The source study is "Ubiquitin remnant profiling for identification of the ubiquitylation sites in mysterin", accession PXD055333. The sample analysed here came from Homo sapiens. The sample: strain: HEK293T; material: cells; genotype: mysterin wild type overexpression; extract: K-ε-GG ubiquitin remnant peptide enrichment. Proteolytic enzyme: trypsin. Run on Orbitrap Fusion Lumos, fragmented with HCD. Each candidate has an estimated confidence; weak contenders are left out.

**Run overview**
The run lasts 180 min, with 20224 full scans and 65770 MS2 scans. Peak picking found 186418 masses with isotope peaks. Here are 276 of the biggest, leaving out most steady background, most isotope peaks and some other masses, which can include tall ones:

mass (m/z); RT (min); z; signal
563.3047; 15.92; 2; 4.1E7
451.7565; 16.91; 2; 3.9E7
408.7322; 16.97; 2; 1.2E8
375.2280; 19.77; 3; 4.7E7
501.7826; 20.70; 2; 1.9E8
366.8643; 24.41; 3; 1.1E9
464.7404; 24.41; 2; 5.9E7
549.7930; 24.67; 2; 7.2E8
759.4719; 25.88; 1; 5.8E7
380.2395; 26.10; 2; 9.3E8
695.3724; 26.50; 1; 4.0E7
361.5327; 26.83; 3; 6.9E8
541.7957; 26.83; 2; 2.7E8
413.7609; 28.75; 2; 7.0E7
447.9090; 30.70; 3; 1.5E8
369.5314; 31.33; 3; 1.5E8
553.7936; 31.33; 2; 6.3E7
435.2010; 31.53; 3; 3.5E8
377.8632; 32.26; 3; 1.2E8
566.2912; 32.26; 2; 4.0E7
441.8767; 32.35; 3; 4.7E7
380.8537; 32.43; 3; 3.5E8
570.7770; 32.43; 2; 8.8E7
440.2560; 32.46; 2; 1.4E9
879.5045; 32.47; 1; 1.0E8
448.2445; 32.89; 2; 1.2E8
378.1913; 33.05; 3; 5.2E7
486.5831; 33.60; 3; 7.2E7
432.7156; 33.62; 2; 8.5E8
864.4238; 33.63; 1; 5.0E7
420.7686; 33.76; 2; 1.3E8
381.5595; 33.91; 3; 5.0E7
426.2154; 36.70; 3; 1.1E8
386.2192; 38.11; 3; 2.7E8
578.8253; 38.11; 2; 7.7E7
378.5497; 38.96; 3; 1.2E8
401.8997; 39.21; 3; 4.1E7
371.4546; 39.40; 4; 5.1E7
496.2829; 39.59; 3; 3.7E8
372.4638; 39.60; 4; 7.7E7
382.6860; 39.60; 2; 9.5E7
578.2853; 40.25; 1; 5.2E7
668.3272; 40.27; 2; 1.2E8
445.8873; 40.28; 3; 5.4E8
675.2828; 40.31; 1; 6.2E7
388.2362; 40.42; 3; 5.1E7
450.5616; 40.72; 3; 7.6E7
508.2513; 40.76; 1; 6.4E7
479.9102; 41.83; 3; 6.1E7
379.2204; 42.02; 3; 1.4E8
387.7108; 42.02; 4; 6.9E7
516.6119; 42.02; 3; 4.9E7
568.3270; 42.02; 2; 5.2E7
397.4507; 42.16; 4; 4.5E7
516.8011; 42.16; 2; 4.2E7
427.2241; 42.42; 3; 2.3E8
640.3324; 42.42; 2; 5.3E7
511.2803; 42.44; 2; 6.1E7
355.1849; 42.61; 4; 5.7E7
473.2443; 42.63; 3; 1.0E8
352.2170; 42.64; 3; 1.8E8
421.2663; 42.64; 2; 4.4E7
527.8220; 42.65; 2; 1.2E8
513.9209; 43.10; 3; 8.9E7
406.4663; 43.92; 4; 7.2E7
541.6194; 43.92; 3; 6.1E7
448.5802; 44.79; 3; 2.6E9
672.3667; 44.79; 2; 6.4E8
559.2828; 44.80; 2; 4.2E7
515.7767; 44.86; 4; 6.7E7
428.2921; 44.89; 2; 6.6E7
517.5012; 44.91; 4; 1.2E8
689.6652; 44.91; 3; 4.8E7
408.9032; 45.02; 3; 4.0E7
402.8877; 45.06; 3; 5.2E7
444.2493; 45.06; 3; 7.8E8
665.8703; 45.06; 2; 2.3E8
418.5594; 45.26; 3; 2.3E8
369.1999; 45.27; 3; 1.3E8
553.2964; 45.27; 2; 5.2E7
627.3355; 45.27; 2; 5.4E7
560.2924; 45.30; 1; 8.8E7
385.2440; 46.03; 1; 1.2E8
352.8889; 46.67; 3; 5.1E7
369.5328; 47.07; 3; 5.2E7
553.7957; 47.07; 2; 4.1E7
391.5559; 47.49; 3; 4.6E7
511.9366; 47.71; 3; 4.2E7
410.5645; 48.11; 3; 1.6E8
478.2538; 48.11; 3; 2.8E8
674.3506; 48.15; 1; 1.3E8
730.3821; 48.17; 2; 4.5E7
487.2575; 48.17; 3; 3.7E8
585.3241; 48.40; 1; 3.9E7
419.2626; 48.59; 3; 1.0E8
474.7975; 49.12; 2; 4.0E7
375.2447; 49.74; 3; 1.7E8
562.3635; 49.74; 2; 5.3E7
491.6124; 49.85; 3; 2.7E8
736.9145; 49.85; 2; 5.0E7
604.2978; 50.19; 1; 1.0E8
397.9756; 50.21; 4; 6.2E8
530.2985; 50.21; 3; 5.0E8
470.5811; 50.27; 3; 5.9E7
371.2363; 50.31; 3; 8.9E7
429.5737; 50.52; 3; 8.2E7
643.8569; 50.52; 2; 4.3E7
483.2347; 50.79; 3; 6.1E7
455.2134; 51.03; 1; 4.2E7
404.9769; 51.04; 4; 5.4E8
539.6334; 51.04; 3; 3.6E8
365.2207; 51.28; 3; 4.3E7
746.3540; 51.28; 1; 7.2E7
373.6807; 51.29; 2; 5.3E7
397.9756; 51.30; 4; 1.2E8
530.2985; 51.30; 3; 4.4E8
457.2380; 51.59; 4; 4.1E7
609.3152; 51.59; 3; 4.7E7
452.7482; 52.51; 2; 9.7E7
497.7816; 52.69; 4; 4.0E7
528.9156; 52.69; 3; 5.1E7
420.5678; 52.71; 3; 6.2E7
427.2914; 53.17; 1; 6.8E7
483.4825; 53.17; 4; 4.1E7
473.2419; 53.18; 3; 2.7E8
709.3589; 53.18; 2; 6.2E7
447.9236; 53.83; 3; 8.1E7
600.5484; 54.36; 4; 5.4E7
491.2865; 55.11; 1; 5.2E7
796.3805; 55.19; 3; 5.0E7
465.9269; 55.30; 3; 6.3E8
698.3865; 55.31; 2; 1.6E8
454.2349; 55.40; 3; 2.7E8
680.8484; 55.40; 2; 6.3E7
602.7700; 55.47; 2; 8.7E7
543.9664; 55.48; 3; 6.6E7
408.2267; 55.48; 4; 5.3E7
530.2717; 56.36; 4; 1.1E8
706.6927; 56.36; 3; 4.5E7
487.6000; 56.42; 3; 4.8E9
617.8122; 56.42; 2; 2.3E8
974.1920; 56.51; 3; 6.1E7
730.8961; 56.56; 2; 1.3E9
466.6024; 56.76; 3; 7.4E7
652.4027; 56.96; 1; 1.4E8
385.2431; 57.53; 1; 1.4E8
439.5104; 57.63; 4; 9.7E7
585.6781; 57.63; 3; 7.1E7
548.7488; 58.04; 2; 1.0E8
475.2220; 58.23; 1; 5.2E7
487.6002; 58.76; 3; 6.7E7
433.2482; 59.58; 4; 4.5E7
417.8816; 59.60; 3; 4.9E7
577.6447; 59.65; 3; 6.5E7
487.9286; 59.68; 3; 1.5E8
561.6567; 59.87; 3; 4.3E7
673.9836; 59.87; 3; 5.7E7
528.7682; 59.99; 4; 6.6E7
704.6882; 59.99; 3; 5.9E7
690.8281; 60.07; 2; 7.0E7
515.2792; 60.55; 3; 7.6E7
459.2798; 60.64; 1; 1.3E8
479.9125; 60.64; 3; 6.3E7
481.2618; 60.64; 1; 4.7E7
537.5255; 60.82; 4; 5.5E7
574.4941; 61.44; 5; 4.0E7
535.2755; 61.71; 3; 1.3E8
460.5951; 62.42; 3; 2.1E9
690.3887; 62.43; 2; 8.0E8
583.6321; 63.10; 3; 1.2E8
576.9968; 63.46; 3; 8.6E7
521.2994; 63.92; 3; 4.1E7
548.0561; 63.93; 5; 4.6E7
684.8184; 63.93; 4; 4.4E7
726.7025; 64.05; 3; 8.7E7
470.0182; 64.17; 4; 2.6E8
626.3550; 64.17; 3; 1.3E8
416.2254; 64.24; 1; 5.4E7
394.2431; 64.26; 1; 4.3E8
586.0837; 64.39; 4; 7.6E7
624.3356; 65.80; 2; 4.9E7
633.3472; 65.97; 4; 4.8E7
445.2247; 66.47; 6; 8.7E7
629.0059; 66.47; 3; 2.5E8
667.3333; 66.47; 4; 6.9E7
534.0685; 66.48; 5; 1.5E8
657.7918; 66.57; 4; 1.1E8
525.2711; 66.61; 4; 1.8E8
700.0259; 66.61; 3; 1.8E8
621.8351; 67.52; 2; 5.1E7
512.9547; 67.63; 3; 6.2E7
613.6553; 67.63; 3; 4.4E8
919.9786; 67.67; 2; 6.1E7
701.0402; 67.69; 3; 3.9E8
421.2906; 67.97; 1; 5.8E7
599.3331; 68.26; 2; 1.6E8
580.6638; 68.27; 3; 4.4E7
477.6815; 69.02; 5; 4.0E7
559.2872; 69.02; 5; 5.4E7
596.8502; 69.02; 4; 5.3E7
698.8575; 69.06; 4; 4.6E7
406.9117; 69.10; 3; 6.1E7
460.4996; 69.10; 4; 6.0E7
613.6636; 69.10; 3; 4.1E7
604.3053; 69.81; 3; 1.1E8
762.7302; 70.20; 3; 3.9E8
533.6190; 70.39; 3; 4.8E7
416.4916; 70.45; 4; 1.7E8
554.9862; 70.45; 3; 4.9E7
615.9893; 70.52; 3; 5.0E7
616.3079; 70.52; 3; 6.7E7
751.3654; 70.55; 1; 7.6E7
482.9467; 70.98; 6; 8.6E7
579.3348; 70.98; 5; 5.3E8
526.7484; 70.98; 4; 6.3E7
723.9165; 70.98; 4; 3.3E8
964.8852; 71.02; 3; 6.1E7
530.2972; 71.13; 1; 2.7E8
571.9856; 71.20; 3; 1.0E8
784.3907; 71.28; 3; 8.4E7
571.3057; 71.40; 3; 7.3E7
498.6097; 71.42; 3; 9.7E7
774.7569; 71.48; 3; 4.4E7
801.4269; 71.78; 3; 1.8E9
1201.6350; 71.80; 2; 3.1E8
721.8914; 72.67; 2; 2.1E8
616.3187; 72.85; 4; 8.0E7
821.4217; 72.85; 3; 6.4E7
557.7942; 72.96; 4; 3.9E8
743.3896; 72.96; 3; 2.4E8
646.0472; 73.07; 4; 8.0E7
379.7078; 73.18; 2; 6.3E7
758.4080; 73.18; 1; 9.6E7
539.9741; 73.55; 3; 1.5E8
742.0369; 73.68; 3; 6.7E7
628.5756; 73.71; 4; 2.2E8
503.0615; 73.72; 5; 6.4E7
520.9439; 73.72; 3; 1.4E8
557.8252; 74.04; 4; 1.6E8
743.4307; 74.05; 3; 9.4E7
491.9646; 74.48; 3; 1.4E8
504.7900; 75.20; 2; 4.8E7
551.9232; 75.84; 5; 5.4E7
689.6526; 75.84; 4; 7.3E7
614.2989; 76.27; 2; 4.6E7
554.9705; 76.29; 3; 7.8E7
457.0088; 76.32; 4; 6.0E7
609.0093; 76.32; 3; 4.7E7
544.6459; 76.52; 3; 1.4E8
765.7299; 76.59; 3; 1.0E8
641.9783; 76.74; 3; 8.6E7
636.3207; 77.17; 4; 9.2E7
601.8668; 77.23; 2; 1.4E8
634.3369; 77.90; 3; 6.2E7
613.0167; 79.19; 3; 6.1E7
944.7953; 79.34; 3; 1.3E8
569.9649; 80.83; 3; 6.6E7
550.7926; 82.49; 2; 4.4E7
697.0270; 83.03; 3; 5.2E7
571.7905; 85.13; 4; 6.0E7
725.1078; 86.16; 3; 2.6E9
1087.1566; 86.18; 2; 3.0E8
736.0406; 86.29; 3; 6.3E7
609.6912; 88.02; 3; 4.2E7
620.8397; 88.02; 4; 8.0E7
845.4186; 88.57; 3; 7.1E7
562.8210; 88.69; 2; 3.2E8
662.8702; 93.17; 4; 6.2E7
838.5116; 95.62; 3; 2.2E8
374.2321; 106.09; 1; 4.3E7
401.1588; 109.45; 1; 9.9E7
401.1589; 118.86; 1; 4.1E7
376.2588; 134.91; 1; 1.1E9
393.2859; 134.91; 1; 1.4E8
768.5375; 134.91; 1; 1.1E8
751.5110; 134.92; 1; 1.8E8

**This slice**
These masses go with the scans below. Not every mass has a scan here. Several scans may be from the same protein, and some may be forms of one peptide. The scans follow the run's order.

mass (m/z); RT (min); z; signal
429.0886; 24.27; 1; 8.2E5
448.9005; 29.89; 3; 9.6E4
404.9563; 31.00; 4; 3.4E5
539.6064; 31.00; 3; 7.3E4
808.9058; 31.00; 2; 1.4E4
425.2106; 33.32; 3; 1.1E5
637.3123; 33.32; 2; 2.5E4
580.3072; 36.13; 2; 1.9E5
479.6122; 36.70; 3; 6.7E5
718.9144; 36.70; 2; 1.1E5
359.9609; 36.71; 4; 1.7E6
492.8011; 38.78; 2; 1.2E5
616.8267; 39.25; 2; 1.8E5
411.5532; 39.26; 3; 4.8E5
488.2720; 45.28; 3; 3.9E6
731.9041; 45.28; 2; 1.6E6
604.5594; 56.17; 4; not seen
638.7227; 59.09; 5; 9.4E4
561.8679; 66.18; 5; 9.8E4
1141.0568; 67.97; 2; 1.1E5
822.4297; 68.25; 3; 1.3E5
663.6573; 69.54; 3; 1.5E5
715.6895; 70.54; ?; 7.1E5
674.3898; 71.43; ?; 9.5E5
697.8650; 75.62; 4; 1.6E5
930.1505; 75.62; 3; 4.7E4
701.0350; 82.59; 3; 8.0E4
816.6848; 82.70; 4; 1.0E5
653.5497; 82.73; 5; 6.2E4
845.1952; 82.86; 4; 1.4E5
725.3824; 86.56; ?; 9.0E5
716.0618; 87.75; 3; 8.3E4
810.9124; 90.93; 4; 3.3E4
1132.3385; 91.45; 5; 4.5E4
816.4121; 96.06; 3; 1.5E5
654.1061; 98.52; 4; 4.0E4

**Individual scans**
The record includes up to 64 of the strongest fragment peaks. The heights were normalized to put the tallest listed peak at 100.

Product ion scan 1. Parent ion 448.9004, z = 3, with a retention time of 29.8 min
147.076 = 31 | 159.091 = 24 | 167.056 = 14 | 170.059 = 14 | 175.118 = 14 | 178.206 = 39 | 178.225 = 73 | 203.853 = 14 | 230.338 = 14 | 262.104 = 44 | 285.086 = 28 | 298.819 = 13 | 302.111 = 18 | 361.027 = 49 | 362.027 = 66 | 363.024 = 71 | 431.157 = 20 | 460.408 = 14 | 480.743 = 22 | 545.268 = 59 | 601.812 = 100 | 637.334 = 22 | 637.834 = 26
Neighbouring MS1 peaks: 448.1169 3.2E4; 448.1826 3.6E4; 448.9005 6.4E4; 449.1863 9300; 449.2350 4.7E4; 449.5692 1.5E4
Labelled peaks: {"y1": 175.118, "y6++": 480.743, "y7++": 545.268, "y8++": 601.812, "y9++": 637.334, "y9++ M+1": 637.834}
Leading candidate: AALEK[GG]EREER, probability 99%
Source protein: Deubiquitinase OTUD6B (OTUD6B, Q8N6M0)

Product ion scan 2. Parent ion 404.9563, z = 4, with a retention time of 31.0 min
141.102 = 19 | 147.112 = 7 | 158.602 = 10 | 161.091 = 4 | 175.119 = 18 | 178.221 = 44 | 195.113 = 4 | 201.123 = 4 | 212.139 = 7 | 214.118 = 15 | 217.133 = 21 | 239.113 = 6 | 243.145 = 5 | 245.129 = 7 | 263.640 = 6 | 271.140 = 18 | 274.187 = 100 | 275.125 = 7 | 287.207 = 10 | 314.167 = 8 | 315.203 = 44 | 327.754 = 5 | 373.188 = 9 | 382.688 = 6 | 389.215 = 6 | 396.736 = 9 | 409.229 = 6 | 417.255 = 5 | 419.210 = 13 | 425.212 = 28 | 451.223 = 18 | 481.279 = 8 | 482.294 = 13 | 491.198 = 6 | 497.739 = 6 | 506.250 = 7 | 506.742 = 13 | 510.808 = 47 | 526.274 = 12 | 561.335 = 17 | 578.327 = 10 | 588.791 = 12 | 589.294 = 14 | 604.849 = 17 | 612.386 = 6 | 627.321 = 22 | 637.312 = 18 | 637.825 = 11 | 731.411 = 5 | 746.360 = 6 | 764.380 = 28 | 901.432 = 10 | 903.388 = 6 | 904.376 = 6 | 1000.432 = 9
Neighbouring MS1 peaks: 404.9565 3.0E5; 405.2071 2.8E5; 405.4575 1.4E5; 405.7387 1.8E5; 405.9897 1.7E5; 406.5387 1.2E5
Labelled peaks: {"y1": 175.119, "y3++": 195.113, "internal-PF-CO": 217.133, "internal-HT": 239.113, "internal-PF": 245.129, "y4++": 263.640, "y2": 274.187, "internal-HH": 275.125, "y5++": 314.167, "internal-PFQ": 373.188, "y6++": 382.688, "y3": 389.215, "y10+++": 425.212, "y7++": 451.223, "internal-HTHD": 491.198, "y8-H2O++": 506.250, "y8-NH3++": 506.742, "y4": 526.274, "y9++": 588.791, "y9++ M+1": 589.294, "y5": 627.321, "y10++": 637.312, "y6-H2O": 746.360, "y6": 764.380, "y7": 901.432}
Leading candidate: TK[GG]PFQHHTHDVR, probability 99%
Source protein: U3 small nucleolar RNA-associated protein 4 homolog (UTP4, Q969X6)

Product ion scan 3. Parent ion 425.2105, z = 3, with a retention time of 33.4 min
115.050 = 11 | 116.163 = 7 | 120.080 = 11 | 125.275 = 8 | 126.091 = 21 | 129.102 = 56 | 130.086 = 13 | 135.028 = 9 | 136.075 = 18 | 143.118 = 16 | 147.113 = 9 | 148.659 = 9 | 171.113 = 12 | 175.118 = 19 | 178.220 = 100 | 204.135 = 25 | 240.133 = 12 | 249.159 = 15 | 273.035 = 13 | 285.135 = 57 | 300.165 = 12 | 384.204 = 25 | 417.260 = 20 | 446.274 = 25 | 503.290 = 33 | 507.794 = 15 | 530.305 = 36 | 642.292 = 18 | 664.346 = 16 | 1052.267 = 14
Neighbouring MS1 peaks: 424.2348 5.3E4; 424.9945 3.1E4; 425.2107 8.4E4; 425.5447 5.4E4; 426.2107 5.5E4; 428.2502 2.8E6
Labelled peaks: {"F immonium": 120.080, "y1-H2O": 129.102, "y1-NH3": 130.086, "y1": 147.113, "y2": 204.135, "b2": 285.135, "b3": 384.204, "y3": 446.274, "y4": 503.290, "b5": 642.292}
Leading candidate: FHVEEEGK[GG]GK, probability 99%
Source protein: Phosphoglycerate kinase 1 (PGK1, P00558)

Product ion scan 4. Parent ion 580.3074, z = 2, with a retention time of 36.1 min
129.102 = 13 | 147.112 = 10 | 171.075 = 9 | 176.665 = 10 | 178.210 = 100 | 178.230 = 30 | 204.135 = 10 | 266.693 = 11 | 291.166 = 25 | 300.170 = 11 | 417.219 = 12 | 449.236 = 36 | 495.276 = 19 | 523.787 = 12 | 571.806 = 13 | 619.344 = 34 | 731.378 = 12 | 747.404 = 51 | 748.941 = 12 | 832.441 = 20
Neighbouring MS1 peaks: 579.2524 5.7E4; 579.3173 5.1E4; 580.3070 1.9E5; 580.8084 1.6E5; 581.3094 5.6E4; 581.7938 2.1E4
Labelled peaks: {"y1-H2O": 129.102, "y1": 147.112, "b2": 171.075, "y2": 204.135, "y3": 291.166, "y5": 449.236, "y9++": 495.276, "y10++": 523.787, "y7": 619.344, "y8": 747.404}
Leading candidate: [Acetyl]-AGK[GG]QAVSASGK, probability 99%
Source protein: Cytochrome b-c1 complex subunit 7 (UQCRB, P14927)

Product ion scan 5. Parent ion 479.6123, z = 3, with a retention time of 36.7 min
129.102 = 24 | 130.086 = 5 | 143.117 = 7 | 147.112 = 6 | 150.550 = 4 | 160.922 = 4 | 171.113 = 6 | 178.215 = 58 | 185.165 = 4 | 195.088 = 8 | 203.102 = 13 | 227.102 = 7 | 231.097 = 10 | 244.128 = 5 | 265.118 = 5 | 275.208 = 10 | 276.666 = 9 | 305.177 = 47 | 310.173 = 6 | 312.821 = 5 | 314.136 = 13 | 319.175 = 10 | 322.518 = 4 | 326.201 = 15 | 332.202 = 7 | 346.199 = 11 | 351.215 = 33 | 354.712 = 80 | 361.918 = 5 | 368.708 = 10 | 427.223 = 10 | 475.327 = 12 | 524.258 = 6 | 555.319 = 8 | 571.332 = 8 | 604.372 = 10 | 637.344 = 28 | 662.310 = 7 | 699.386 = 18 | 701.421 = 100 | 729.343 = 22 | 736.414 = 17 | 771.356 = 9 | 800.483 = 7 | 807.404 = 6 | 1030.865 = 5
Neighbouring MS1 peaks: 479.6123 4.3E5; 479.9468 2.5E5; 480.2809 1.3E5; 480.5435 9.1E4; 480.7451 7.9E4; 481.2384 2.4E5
Labelled peaks: {"y1-H2O": 129.102, "y1-NH3": 130.086, "y1": 147.112, "b2": 195.088, "y2": 275.208, "b5-H2O++": 310.173, "internal-PES": 314.136, "b5++": 319.175, "y6++": 351.215, "b6++": 368.708, "y4": 475.327, "b4": 524.258, "internal-PESLK": 555.319, "y5": 604.372, "b5": 637.344, "y6": 701.421, "b6": 736.414, "y7": 800.483}
Leading candidate: HGSK[GG]LVPESLKK, probability 99%
Source protein: Spartin (SPART, Q8N0X7)

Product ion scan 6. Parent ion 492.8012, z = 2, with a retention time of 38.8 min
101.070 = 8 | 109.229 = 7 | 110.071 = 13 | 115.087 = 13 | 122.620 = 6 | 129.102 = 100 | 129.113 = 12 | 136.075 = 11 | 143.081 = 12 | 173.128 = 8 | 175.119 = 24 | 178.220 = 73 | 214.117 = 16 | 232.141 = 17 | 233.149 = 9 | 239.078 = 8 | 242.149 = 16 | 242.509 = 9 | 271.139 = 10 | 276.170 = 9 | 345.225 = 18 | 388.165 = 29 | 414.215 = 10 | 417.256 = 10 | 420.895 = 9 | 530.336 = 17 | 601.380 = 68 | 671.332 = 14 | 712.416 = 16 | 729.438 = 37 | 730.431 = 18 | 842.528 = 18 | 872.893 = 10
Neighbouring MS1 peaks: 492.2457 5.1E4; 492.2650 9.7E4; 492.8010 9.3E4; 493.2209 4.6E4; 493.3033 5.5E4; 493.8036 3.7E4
Labelled peaks: {"Q immonium": 101.070, "a2": 115.087, "R immonium": 129.113, "b2": 143.081, "y1": 175.119, "y2": 417.256, "y3": 530.336, "y4": 601.380, "y5-NH3": 712.416, "y5": 729.438, "y6": 842.528}
Leading candidate: AALQALK[GG]R, probability 99%
Source protein: Charged multivesicular body protein 4b (CHMP4B, Q9H444) (or a close relative)

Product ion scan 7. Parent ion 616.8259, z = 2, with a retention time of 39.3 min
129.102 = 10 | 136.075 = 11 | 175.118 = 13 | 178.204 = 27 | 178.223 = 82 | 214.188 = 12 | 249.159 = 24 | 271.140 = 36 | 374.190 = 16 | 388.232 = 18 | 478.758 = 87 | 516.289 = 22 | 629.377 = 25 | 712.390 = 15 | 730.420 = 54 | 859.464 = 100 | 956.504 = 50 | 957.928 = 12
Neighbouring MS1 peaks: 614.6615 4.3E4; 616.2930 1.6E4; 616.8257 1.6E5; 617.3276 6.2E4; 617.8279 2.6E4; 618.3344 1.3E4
Labelled peaks: {"y1": 175.118, "b2": 374.190, "y3": 388.232, "y4": 516.289, "y5": 629.377, "y6": 730.420, "y7": 859.464}
Leading candidate: MK[GG]ETLQNVR, probability 99%
Source protein: Spartin (SPART, Q8N0X7)

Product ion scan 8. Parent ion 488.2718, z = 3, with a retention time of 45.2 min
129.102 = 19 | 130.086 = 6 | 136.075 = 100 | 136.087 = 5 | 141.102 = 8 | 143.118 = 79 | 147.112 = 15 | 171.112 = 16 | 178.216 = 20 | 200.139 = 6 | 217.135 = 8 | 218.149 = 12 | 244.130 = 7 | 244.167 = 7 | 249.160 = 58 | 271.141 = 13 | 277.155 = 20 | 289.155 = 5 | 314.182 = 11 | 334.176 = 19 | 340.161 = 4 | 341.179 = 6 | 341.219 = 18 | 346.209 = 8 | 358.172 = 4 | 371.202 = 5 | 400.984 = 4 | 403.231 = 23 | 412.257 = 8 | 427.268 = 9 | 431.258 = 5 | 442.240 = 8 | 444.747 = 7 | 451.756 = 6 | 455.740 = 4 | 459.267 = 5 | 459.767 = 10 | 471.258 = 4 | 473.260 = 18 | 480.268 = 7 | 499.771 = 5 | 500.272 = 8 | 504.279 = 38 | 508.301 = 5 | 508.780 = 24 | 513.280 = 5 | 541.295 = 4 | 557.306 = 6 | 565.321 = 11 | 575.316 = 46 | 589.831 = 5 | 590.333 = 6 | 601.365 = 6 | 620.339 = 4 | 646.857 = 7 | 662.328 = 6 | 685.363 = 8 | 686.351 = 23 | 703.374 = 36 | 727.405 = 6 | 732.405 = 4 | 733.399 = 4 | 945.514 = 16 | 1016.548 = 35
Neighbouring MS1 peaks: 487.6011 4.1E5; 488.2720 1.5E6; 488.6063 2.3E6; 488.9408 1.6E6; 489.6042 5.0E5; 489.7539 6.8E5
Labelled peaks: {"y1-H2O": 129.102, "y1-NH3": 130.086, "Y immonium": 136.075, "a2": 143.118, "y1": 147.112, "b2": 171.112, "y2-H2O": 200.139, "y2": 218.149, "y6-NH3++": 244.130, "internal-LY-CO": 249.160, "internal-LY": 277.155, "internal-AK[GG]": 314.182, "b3": 334.176, "y4": 346.209, "internal-QATG": 358.172, "internal-K[GG]Q": 371.202, "y5": 403.231, "internal-IAK[GG]": 427.268, "internal-AK[GG]Q": 442.240, "b7++": 444.747, "y9++": 473.260, "b8++": 480.268, "y10-H2O++": 499.771, "y6": 504.279, "y10++": 508.780, "internal-AK[GG]QA": 513.280, "y7-H2O": 557.306, "y11++": 565.321, "y7": 575.316, "internal-YIAK[GG]": 590.333, "y12++": 646.857, "y8-H2O": 685.363, "y8-NH3": 686.351, "y8": 703.374, "y9": 945.514, "y10": 1016.548}
Leading candidate: GLYIAK[GG]QATGGAAK, probability 99%
Source protein: Spartin (SPART, Q8N0X7)

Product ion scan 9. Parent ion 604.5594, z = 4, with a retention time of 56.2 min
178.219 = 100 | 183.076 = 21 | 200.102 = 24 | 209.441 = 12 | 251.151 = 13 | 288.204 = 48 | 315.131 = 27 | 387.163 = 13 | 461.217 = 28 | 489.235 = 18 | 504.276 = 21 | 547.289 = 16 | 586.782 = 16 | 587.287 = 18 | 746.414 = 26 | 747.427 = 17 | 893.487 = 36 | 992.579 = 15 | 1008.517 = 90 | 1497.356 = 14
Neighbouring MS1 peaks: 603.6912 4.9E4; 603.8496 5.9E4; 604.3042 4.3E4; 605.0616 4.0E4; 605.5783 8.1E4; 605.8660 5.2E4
Labelled peaks: no assignments
Leading candidate: none found

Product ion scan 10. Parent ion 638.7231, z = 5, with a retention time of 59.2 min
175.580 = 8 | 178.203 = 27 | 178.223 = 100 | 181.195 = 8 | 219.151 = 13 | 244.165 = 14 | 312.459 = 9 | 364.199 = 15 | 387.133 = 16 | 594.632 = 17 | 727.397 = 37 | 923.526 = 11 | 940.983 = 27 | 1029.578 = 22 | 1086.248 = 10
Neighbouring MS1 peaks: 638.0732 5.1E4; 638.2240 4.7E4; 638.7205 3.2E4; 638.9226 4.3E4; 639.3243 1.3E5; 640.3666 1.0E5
Labelled peaks: {"y2": 244.165, "y6++": 364.199, "internal-PC[Carbamidomethyl]E": 387.133, "b15+++": 594.632, "y6": 727.397, "y8": 923.526, "b16++": 940.983}
Leading candidate: RAK[GG]DTSSEEVNLSHIVPC[Carbamidomethyl]EPVPEEKPK, probability 60%
Source protein: Spartin (SPART, Q8N0X7), if the peptide is right

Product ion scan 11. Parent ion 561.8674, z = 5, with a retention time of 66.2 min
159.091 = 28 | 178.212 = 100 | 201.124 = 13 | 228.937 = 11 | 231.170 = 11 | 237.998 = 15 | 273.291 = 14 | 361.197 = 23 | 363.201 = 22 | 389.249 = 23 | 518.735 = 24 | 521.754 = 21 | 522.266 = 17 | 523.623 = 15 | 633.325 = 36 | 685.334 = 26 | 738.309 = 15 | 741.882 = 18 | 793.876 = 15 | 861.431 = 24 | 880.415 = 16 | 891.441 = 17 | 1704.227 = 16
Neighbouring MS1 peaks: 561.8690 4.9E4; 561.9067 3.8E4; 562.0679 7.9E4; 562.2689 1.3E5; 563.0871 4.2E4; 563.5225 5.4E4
Labelled peaks: {"W immonium": 159.091, "y2": 389.249, "y4": 633.325, "b15++": 738.309, "y6": 861.431, "b9": 880.415, "y14++": 891.441}
Leading candidate: TDGHPVMAAGSPC[Carbamidomethyl]GHIGLWDLEDK[GG]K, probability 80% / TDGHPVMAAGSPC[Carbamidomethyl]GHIGLWDLEDKK[GG], probability 10%
Localization is not certain.
Source protein: WD repeat-containing protein 36 (WDR36, Q8NI36)

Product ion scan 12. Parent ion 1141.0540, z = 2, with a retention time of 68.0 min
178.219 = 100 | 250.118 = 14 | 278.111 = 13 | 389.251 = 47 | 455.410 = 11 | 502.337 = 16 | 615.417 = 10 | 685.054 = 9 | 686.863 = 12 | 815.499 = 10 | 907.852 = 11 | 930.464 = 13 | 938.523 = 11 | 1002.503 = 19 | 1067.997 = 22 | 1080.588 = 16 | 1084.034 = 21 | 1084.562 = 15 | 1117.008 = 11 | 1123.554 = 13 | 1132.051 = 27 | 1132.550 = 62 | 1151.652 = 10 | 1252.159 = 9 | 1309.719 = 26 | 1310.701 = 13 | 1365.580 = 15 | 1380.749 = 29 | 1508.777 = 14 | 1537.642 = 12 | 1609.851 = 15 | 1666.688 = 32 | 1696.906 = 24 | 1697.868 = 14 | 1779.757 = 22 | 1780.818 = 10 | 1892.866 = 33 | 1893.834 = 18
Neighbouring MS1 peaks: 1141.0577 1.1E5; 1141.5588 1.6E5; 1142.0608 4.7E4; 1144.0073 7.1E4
Labelled peaks: {"y2": 389.251, "y3": 502.337, "y4": 615.417, "b16++": 1067.997, "parent-H2O++": 1132.051, "parent-NH3++": 1132.550, "b12": 1537.642, "b13": 1666.688, "b14": 1779.757, "b15": 1892.866}
Leading candidate: DVPFSAMYWYNYEILK[GG]K, probability 55% / DVPFSAMYWYNYEILKK[GG], probability 35%
Localization is not certain.
Source protein: Mitochondrial glutathione transporter SLC25A40 (SLC25A40, Q8TBP6)

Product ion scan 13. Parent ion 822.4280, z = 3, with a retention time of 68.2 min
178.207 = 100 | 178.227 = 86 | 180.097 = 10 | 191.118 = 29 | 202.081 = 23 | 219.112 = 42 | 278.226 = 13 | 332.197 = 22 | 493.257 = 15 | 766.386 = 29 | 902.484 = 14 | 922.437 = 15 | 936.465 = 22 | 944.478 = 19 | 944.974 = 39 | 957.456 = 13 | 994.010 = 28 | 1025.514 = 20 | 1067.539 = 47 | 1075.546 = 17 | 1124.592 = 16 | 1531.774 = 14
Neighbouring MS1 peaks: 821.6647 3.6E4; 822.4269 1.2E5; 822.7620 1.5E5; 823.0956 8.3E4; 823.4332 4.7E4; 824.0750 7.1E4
Labelled peaks: {"a2": 191.118, "b2": 219.112, "b3": 332.197, "y14++": 766.386, "y8": 902.484, "y16++": 944.478, "y16++ M+1": 944.974, "y17++": 994.010, "y18++": 1067.539, "y14": 1531.774}
Leading candidate: AFLFVNK[GG]GLNTDELGQKEEAK, probability 90%
Source protein: Spartin (SPART, Q8N0X7)

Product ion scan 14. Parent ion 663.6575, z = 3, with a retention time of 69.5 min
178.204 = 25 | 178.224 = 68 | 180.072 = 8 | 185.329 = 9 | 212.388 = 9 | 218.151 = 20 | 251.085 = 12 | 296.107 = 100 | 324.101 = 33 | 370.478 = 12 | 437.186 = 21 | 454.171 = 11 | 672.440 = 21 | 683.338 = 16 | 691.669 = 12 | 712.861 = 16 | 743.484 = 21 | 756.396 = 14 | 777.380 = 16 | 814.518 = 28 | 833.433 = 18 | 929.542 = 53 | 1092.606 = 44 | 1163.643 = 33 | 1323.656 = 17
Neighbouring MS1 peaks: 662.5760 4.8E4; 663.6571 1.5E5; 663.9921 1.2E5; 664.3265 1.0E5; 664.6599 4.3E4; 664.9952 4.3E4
Labelled peaks: {"y2": 218.151, "a2": 296.107, "b2": 324.101, "b3": 437.186, "y5": 672.440, "y12++": 712.861, "y6": 743.484, "y7": 814.518, "y15++": 833.433, "y8": 929.542, "y9": 1092.606, "y10": 1163.643}
Leading candidate: C[Carbamidomethyl]YLGATC[Carbamidomethyl]AYDAAK[GG]VLAK, probability 99%
Source protein: Gem-associated protein 5 (GEMIN5, Q8TEQ6)

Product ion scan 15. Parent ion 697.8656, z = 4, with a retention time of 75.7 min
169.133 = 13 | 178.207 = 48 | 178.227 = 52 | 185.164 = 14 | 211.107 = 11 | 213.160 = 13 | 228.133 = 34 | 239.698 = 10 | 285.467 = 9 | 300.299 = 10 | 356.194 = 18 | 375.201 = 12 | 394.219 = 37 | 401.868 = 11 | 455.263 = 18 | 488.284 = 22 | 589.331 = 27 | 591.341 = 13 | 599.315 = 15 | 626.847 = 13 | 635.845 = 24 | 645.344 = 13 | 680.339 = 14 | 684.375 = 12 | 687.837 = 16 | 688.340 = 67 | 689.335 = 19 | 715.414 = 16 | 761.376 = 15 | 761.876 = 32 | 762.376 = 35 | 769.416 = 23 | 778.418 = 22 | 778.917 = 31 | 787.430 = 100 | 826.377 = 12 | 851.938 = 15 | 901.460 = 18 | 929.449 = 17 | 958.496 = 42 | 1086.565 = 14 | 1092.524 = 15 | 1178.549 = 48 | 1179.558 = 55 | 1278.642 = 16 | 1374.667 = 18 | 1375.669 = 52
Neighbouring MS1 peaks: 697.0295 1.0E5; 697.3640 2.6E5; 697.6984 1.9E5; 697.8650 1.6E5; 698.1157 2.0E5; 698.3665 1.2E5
Labelled peaks: {"y3": 375.201, "y7++": 394.219, "y4": 488.284, "y5": 589.331, "b11-H2O++": 626.847, "b11++": 635.845, "y7-H2O": 769.416, "b14++": 778.418, "b14++ M+1": 778.917, "y7": 787.430, "b15++": 851.938, "y8": 901.460, "y9": 958.496, "y10": 1086.565}
Leading candidate: ETAK[GG]RPVGGFLLDGFQGNPTTLEAR, probability 90%
Source protein: Queuine tRNA-ribosyltransferase accessory subunit 2 (QTRT2, Q9H974)

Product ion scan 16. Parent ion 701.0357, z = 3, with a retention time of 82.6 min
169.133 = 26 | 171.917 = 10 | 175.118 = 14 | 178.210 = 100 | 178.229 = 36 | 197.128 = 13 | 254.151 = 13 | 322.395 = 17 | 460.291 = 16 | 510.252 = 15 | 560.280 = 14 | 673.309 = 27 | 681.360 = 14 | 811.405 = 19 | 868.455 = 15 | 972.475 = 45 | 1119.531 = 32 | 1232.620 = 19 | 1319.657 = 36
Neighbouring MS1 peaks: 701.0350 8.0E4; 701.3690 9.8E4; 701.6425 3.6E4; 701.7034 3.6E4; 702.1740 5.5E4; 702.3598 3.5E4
Labelled peaks: {"internal-VP-CO": 169.133, "y1": 175.118, "internal-VP": 197.128, "internal-PVG": 254.151, "y4": 510.252, "y8++": 560.280, "y5": 673.309, "y7": 972.475, "y8": 1119.531, "y9": 1232.620, "y10": 1319.657}
Leading candidate: AVPVGGTTVSLFGK[GG]YGMFR, probability 90%
Source protein: Phosphatidylinositol 3-kinase catalytic subunit type 3 (PIK3C3, Q8NEB9)

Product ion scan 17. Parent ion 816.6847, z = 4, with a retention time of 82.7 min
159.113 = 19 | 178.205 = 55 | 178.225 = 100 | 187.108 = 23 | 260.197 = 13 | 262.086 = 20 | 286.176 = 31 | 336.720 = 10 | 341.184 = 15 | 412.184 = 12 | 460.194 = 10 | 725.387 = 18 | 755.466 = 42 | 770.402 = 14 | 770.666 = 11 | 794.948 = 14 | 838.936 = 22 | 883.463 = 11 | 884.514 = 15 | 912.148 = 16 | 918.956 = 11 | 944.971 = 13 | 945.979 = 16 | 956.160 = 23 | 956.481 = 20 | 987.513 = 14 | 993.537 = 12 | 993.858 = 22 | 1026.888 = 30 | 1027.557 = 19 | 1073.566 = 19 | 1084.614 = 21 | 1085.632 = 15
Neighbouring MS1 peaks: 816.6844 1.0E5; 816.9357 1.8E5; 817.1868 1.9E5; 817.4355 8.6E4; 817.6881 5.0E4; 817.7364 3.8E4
Labelled peaks: {"a2": 159.113, "b2": 187.108, "y2": 260.197, "b3": 286.176, "internal-PDK": 341.184, "y7": 755.466, "b16++": 838.936, "y8": 884.514, "y25+++": 912.148, "b18++": 944.971, "y10": 1084.614}
Leading candidate: SVVLMSHLGRPDGVPMPDKYSLEPVAVELK, probability 90%
Source protein: Phosphoglycerate kinase 1 (PGK1, P00558)

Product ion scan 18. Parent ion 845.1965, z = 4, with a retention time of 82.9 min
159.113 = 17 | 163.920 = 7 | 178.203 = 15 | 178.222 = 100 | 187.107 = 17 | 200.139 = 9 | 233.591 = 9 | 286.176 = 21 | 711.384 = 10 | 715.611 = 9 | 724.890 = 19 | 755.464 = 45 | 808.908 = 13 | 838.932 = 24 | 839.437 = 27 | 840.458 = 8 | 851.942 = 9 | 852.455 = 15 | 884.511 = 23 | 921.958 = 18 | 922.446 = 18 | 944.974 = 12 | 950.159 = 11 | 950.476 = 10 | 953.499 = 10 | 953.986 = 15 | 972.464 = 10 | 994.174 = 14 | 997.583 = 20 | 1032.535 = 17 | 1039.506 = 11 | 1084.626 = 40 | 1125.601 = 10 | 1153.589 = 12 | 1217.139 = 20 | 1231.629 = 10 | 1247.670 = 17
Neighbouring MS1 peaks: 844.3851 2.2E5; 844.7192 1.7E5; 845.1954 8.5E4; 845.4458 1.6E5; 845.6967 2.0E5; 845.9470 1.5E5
Relative to scan 17, the neutral mass is about 114.05 Da heavier. Recurring here: that scan's b2, b3, b16++, b18++, y7, y8 and y10. Moved by the same mass, divided by the ion's charge: that scan's y25+++ to 950.159.
Labelled peaks: {"a2": 159.113, "b2": 187.107, "b3": 286.176, "b14++": 724.890, "y7": 755.464, "b16++": 838.932, "b16++ M+1": 839.437, "y8": 884.511, "b18++": 944.974, "y25+++": 950.159, "y9": 997.583, "y10": 1084.626, "y11": 1247.670}
Leading candidate: SVVLMSHLGRPDGVPMPDK[GG]YSLEPVAVELK, probability 90%
Source protein: Phosphoglycerate kinase 1 (PGK1, P00558)

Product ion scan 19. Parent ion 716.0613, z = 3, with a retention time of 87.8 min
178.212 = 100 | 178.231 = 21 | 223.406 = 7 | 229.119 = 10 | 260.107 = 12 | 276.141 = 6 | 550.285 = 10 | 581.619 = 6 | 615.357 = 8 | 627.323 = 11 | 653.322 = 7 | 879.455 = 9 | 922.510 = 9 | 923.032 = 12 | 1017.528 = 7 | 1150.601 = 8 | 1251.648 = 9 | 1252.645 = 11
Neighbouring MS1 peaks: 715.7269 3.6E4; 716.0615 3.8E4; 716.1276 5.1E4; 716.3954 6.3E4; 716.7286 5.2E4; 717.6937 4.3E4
Labelled peaks: {"y4": 550.285, "y6": 879.455, "y16++": 922.510, "y9": 1150.601, "y10": 1251.648, "y10 M+1": 1252.645}
Leading candidate: GASSPGILVLTTGLSK[GG]PFMR, probability 90%
Source protein: Isoform 1 of Rho guanine nucleotide exchange factor 7 (ARHGEF7, Q14155-1) (or a close relative)

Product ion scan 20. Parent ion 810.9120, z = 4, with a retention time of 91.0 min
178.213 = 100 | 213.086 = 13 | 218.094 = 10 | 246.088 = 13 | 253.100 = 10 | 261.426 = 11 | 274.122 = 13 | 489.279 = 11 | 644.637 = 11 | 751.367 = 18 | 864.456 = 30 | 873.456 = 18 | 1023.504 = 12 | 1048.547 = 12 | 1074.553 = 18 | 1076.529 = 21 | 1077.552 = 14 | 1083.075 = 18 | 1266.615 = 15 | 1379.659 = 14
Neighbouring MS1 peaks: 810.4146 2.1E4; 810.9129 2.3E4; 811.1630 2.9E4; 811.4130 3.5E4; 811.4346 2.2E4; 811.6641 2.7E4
Labelled peaks: {"y4": 489.279, "b7": 751.367, "b8": 864.456, "y7": 1023.504, "y17-NH3++": 1074.553, "b10": 1076.529, "y9": 1266.615}
Leading candidate: IHVQGTDLPDPIATFQQLDQEYK[GG]INSR, probability 60%
Source protein: Probable ATP-dependent RNA helicase DDX52 (DDX52, Q9Y2R4), if the peptide is right

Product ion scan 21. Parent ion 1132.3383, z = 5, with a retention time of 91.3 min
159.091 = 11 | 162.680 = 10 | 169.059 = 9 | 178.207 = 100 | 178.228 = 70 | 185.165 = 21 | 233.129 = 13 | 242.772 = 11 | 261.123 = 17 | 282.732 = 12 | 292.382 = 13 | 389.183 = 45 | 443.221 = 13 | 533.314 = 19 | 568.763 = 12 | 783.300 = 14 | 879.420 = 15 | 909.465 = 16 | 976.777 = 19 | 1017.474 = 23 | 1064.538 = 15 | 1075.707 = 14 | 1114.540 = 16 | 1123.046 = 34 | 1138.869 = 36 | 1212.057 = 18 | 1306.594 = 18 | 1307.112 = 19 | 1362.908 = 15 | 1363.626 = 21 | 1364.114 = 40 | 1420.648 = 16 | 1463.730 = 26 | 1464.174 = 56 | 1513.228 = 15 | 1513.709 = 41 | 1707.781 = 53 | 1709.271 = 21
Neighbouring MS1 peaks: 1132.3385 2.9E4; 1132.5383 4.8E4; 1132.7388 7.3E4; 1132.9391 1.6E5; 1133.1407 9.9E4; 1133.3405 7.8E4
Labelled peaks: no assignments
Leading candidate: unknown

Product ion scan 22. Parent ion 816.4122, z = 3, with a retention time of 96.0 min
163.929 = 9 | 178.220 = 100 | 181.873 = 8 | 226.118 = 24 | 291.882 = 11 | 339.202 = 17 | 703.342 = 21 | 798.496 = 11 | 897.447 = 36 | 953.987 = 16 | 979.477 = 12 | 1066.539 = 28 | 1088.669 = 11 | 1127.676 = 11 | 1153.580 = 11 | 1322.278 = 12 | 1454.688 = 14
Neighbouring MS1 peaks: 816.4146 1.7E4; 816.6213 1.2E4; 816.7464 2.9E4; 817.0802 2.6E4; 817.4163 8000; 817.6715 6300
Labelled peaks: {"internal-LPQ": 339.202, "y6": 703.342, "y14++": 897.447, "y15++": 953.987, "y8": 979.477, "y17++": 1066.539, "y12": 1454.688}
Leading candidate: DSLPQLPK[GG]AFEQYLNLEDGR, probability 90%
Source protein: TBC1 domain family member 7 (TBC1D7, Q9P0N9)

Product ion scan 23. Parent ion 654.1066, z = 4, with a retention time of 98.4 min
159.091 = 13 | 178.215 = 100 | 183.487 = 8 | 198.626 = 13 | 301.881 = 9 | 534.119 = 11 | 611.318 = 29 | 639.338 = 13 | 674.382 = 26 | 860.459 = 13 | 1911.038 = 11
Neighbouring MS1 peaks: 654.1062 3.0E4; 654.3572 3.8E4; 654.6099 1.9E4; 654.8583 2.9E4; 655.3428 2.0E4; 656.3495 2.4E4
Labelled peaks: {"W immonium": 159.091, "b5": 611.318, "b10++": 639.338, "y6": 674.382, "y7": 860.459}
Leading candidate: LRPEDPVLK[GG]DLYLSWGTVLER, probability 60%
Source protein: Gem-associated protein 5 (GEMIN5, Q8TEQ6), if the peptide is right

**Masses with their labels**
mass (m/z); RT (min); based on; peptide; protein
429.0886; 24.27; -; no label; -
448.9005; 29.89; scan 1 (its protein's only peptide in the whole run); AALEK[GG]EREER; OTUD6B (rests on one peptide)
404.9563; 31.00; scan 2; TK[GG]PFQHHTHDVR; UTP4
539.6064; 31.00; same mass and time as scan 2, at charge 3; TK[GG]PFQHHTHDVR; UTP4
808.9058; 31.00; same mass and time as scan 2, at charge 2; TK[GG]PFQHHTHDVR; UTP4
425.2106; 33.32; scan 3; FHVEEEGK[GG]GK; PGK1
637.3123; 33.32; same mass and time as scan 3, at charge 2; FHVEEEGK[GG]GK; PGK1
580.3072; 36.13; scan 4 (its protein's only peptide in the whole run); [Acetyl]-AGK[GG]QAVSASGK; UQCRB (rests on one peptide)
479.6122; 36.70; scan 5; HGSK[GG]LVPESLKK; SPART
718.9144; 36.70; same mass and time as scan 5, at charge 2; HGSK[GG]LVPESLKK; SPART
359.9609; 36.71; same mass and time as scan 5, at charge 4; HGSK[GG]LVPESLKK; SPART
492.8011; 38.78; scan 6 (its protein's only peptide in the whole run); AALQALK[GG]R; CHMP4B (or a close relative) (rests on one peptide)
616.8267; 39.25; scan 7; MK[GG]ETLQNVR; SPART
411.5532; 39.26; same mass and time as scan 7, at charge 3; MK[GG]ETLQNVR; SPART
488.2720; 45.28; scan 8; GLYIAK[GG]QATGGAAK; SPART
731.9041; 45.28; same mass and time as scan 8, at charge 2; GLYIAK[GG]QATGGAAK; SPART
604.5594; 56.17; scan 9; no label; -
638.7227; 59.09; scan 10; RAK[GG]DTSSEEVNLSHIVPC[Carbamidomethyl]EPVPEEKPK (uncertain); SPART, if the peptide is right
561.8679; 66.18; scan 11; TDGHPVMAAGSPC[Carbamidomethyl]GHIGLWDLEDK[GG]K (site uncertain); WDR36
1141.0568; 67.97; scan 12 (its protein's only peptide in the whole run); DVPFSAMYWYNYEILK[GG]K (site uncertain); SLC25A40 (rests on one peptide)
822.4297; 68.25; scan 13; AFLFVNK[GG]GLNTDELGQKEEAK; SPART
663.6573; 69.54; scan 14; C[Carbamidomethyl]YLGATC[Carbamidomethyl]AYDAAK[GG]VLAK; GEMIN5
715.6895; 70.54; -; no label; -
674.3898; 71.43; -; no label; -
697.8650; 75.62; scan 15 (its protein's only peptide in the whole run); ETAK[GG]RPVGGFLLDGFQGNPTTLEAR; QTRT2 (rests on one peptide)
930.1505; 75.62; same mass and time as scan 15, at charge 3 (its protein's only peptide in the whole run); ETAK[GG]RPVGGFLLDGFQGNPTTLEAR; QTRT2 (rests on one peptide)
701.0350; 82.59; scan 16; AVPVGGTTVSLFGK[GG]YGMFR; PIK3C3
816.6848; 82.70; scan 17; SVVLMSHLGRPDGVPMPDKYSLEPVAVELK; PGK1
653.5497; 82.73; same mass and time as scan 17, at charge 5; SVVLMSHLGRPDGVPMPDKYSLEPVAVELK; PGK1
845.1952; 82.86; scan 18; SVVLMSHLGRPDGVPMPDK[GG]YSLEPVAVELK; PGK1
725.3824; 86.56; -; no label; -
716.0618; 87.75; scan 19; GASSPGILVLTTGLSK[GG]PFMR; ARHGEF7 (or a close relative)
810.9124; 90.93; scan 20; IHVQGTDLPDPIATFQQLDQEYK[GG]INSR (uncertain); DDX52, if the peptide is right
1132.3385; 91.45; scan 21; no label; -
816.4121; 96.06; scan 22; DSLPQLPK[GG]AFEQYLNLEDGR; TBC1D7
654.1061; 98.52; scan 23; LRPEDPVLK[GG]DLYLSWGTVLER (uncertain); GEMIN5, if the peptide is right

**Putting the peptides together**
- Scans 3, 17 and 18: 2 peptides of Phosphoglycerate kinase 1 (PGK1, P00558). These scans cover residues 57-86 and 124-133 of its 417 residues.
- Scans 5, 7, 8 and 13: 4 peptides of Spartin (SPART, Q8N0X7). These scans cover residues 23-43, 81-89, 476-489 and 516-527 of its 666 residues. Scan 10 may belong here too.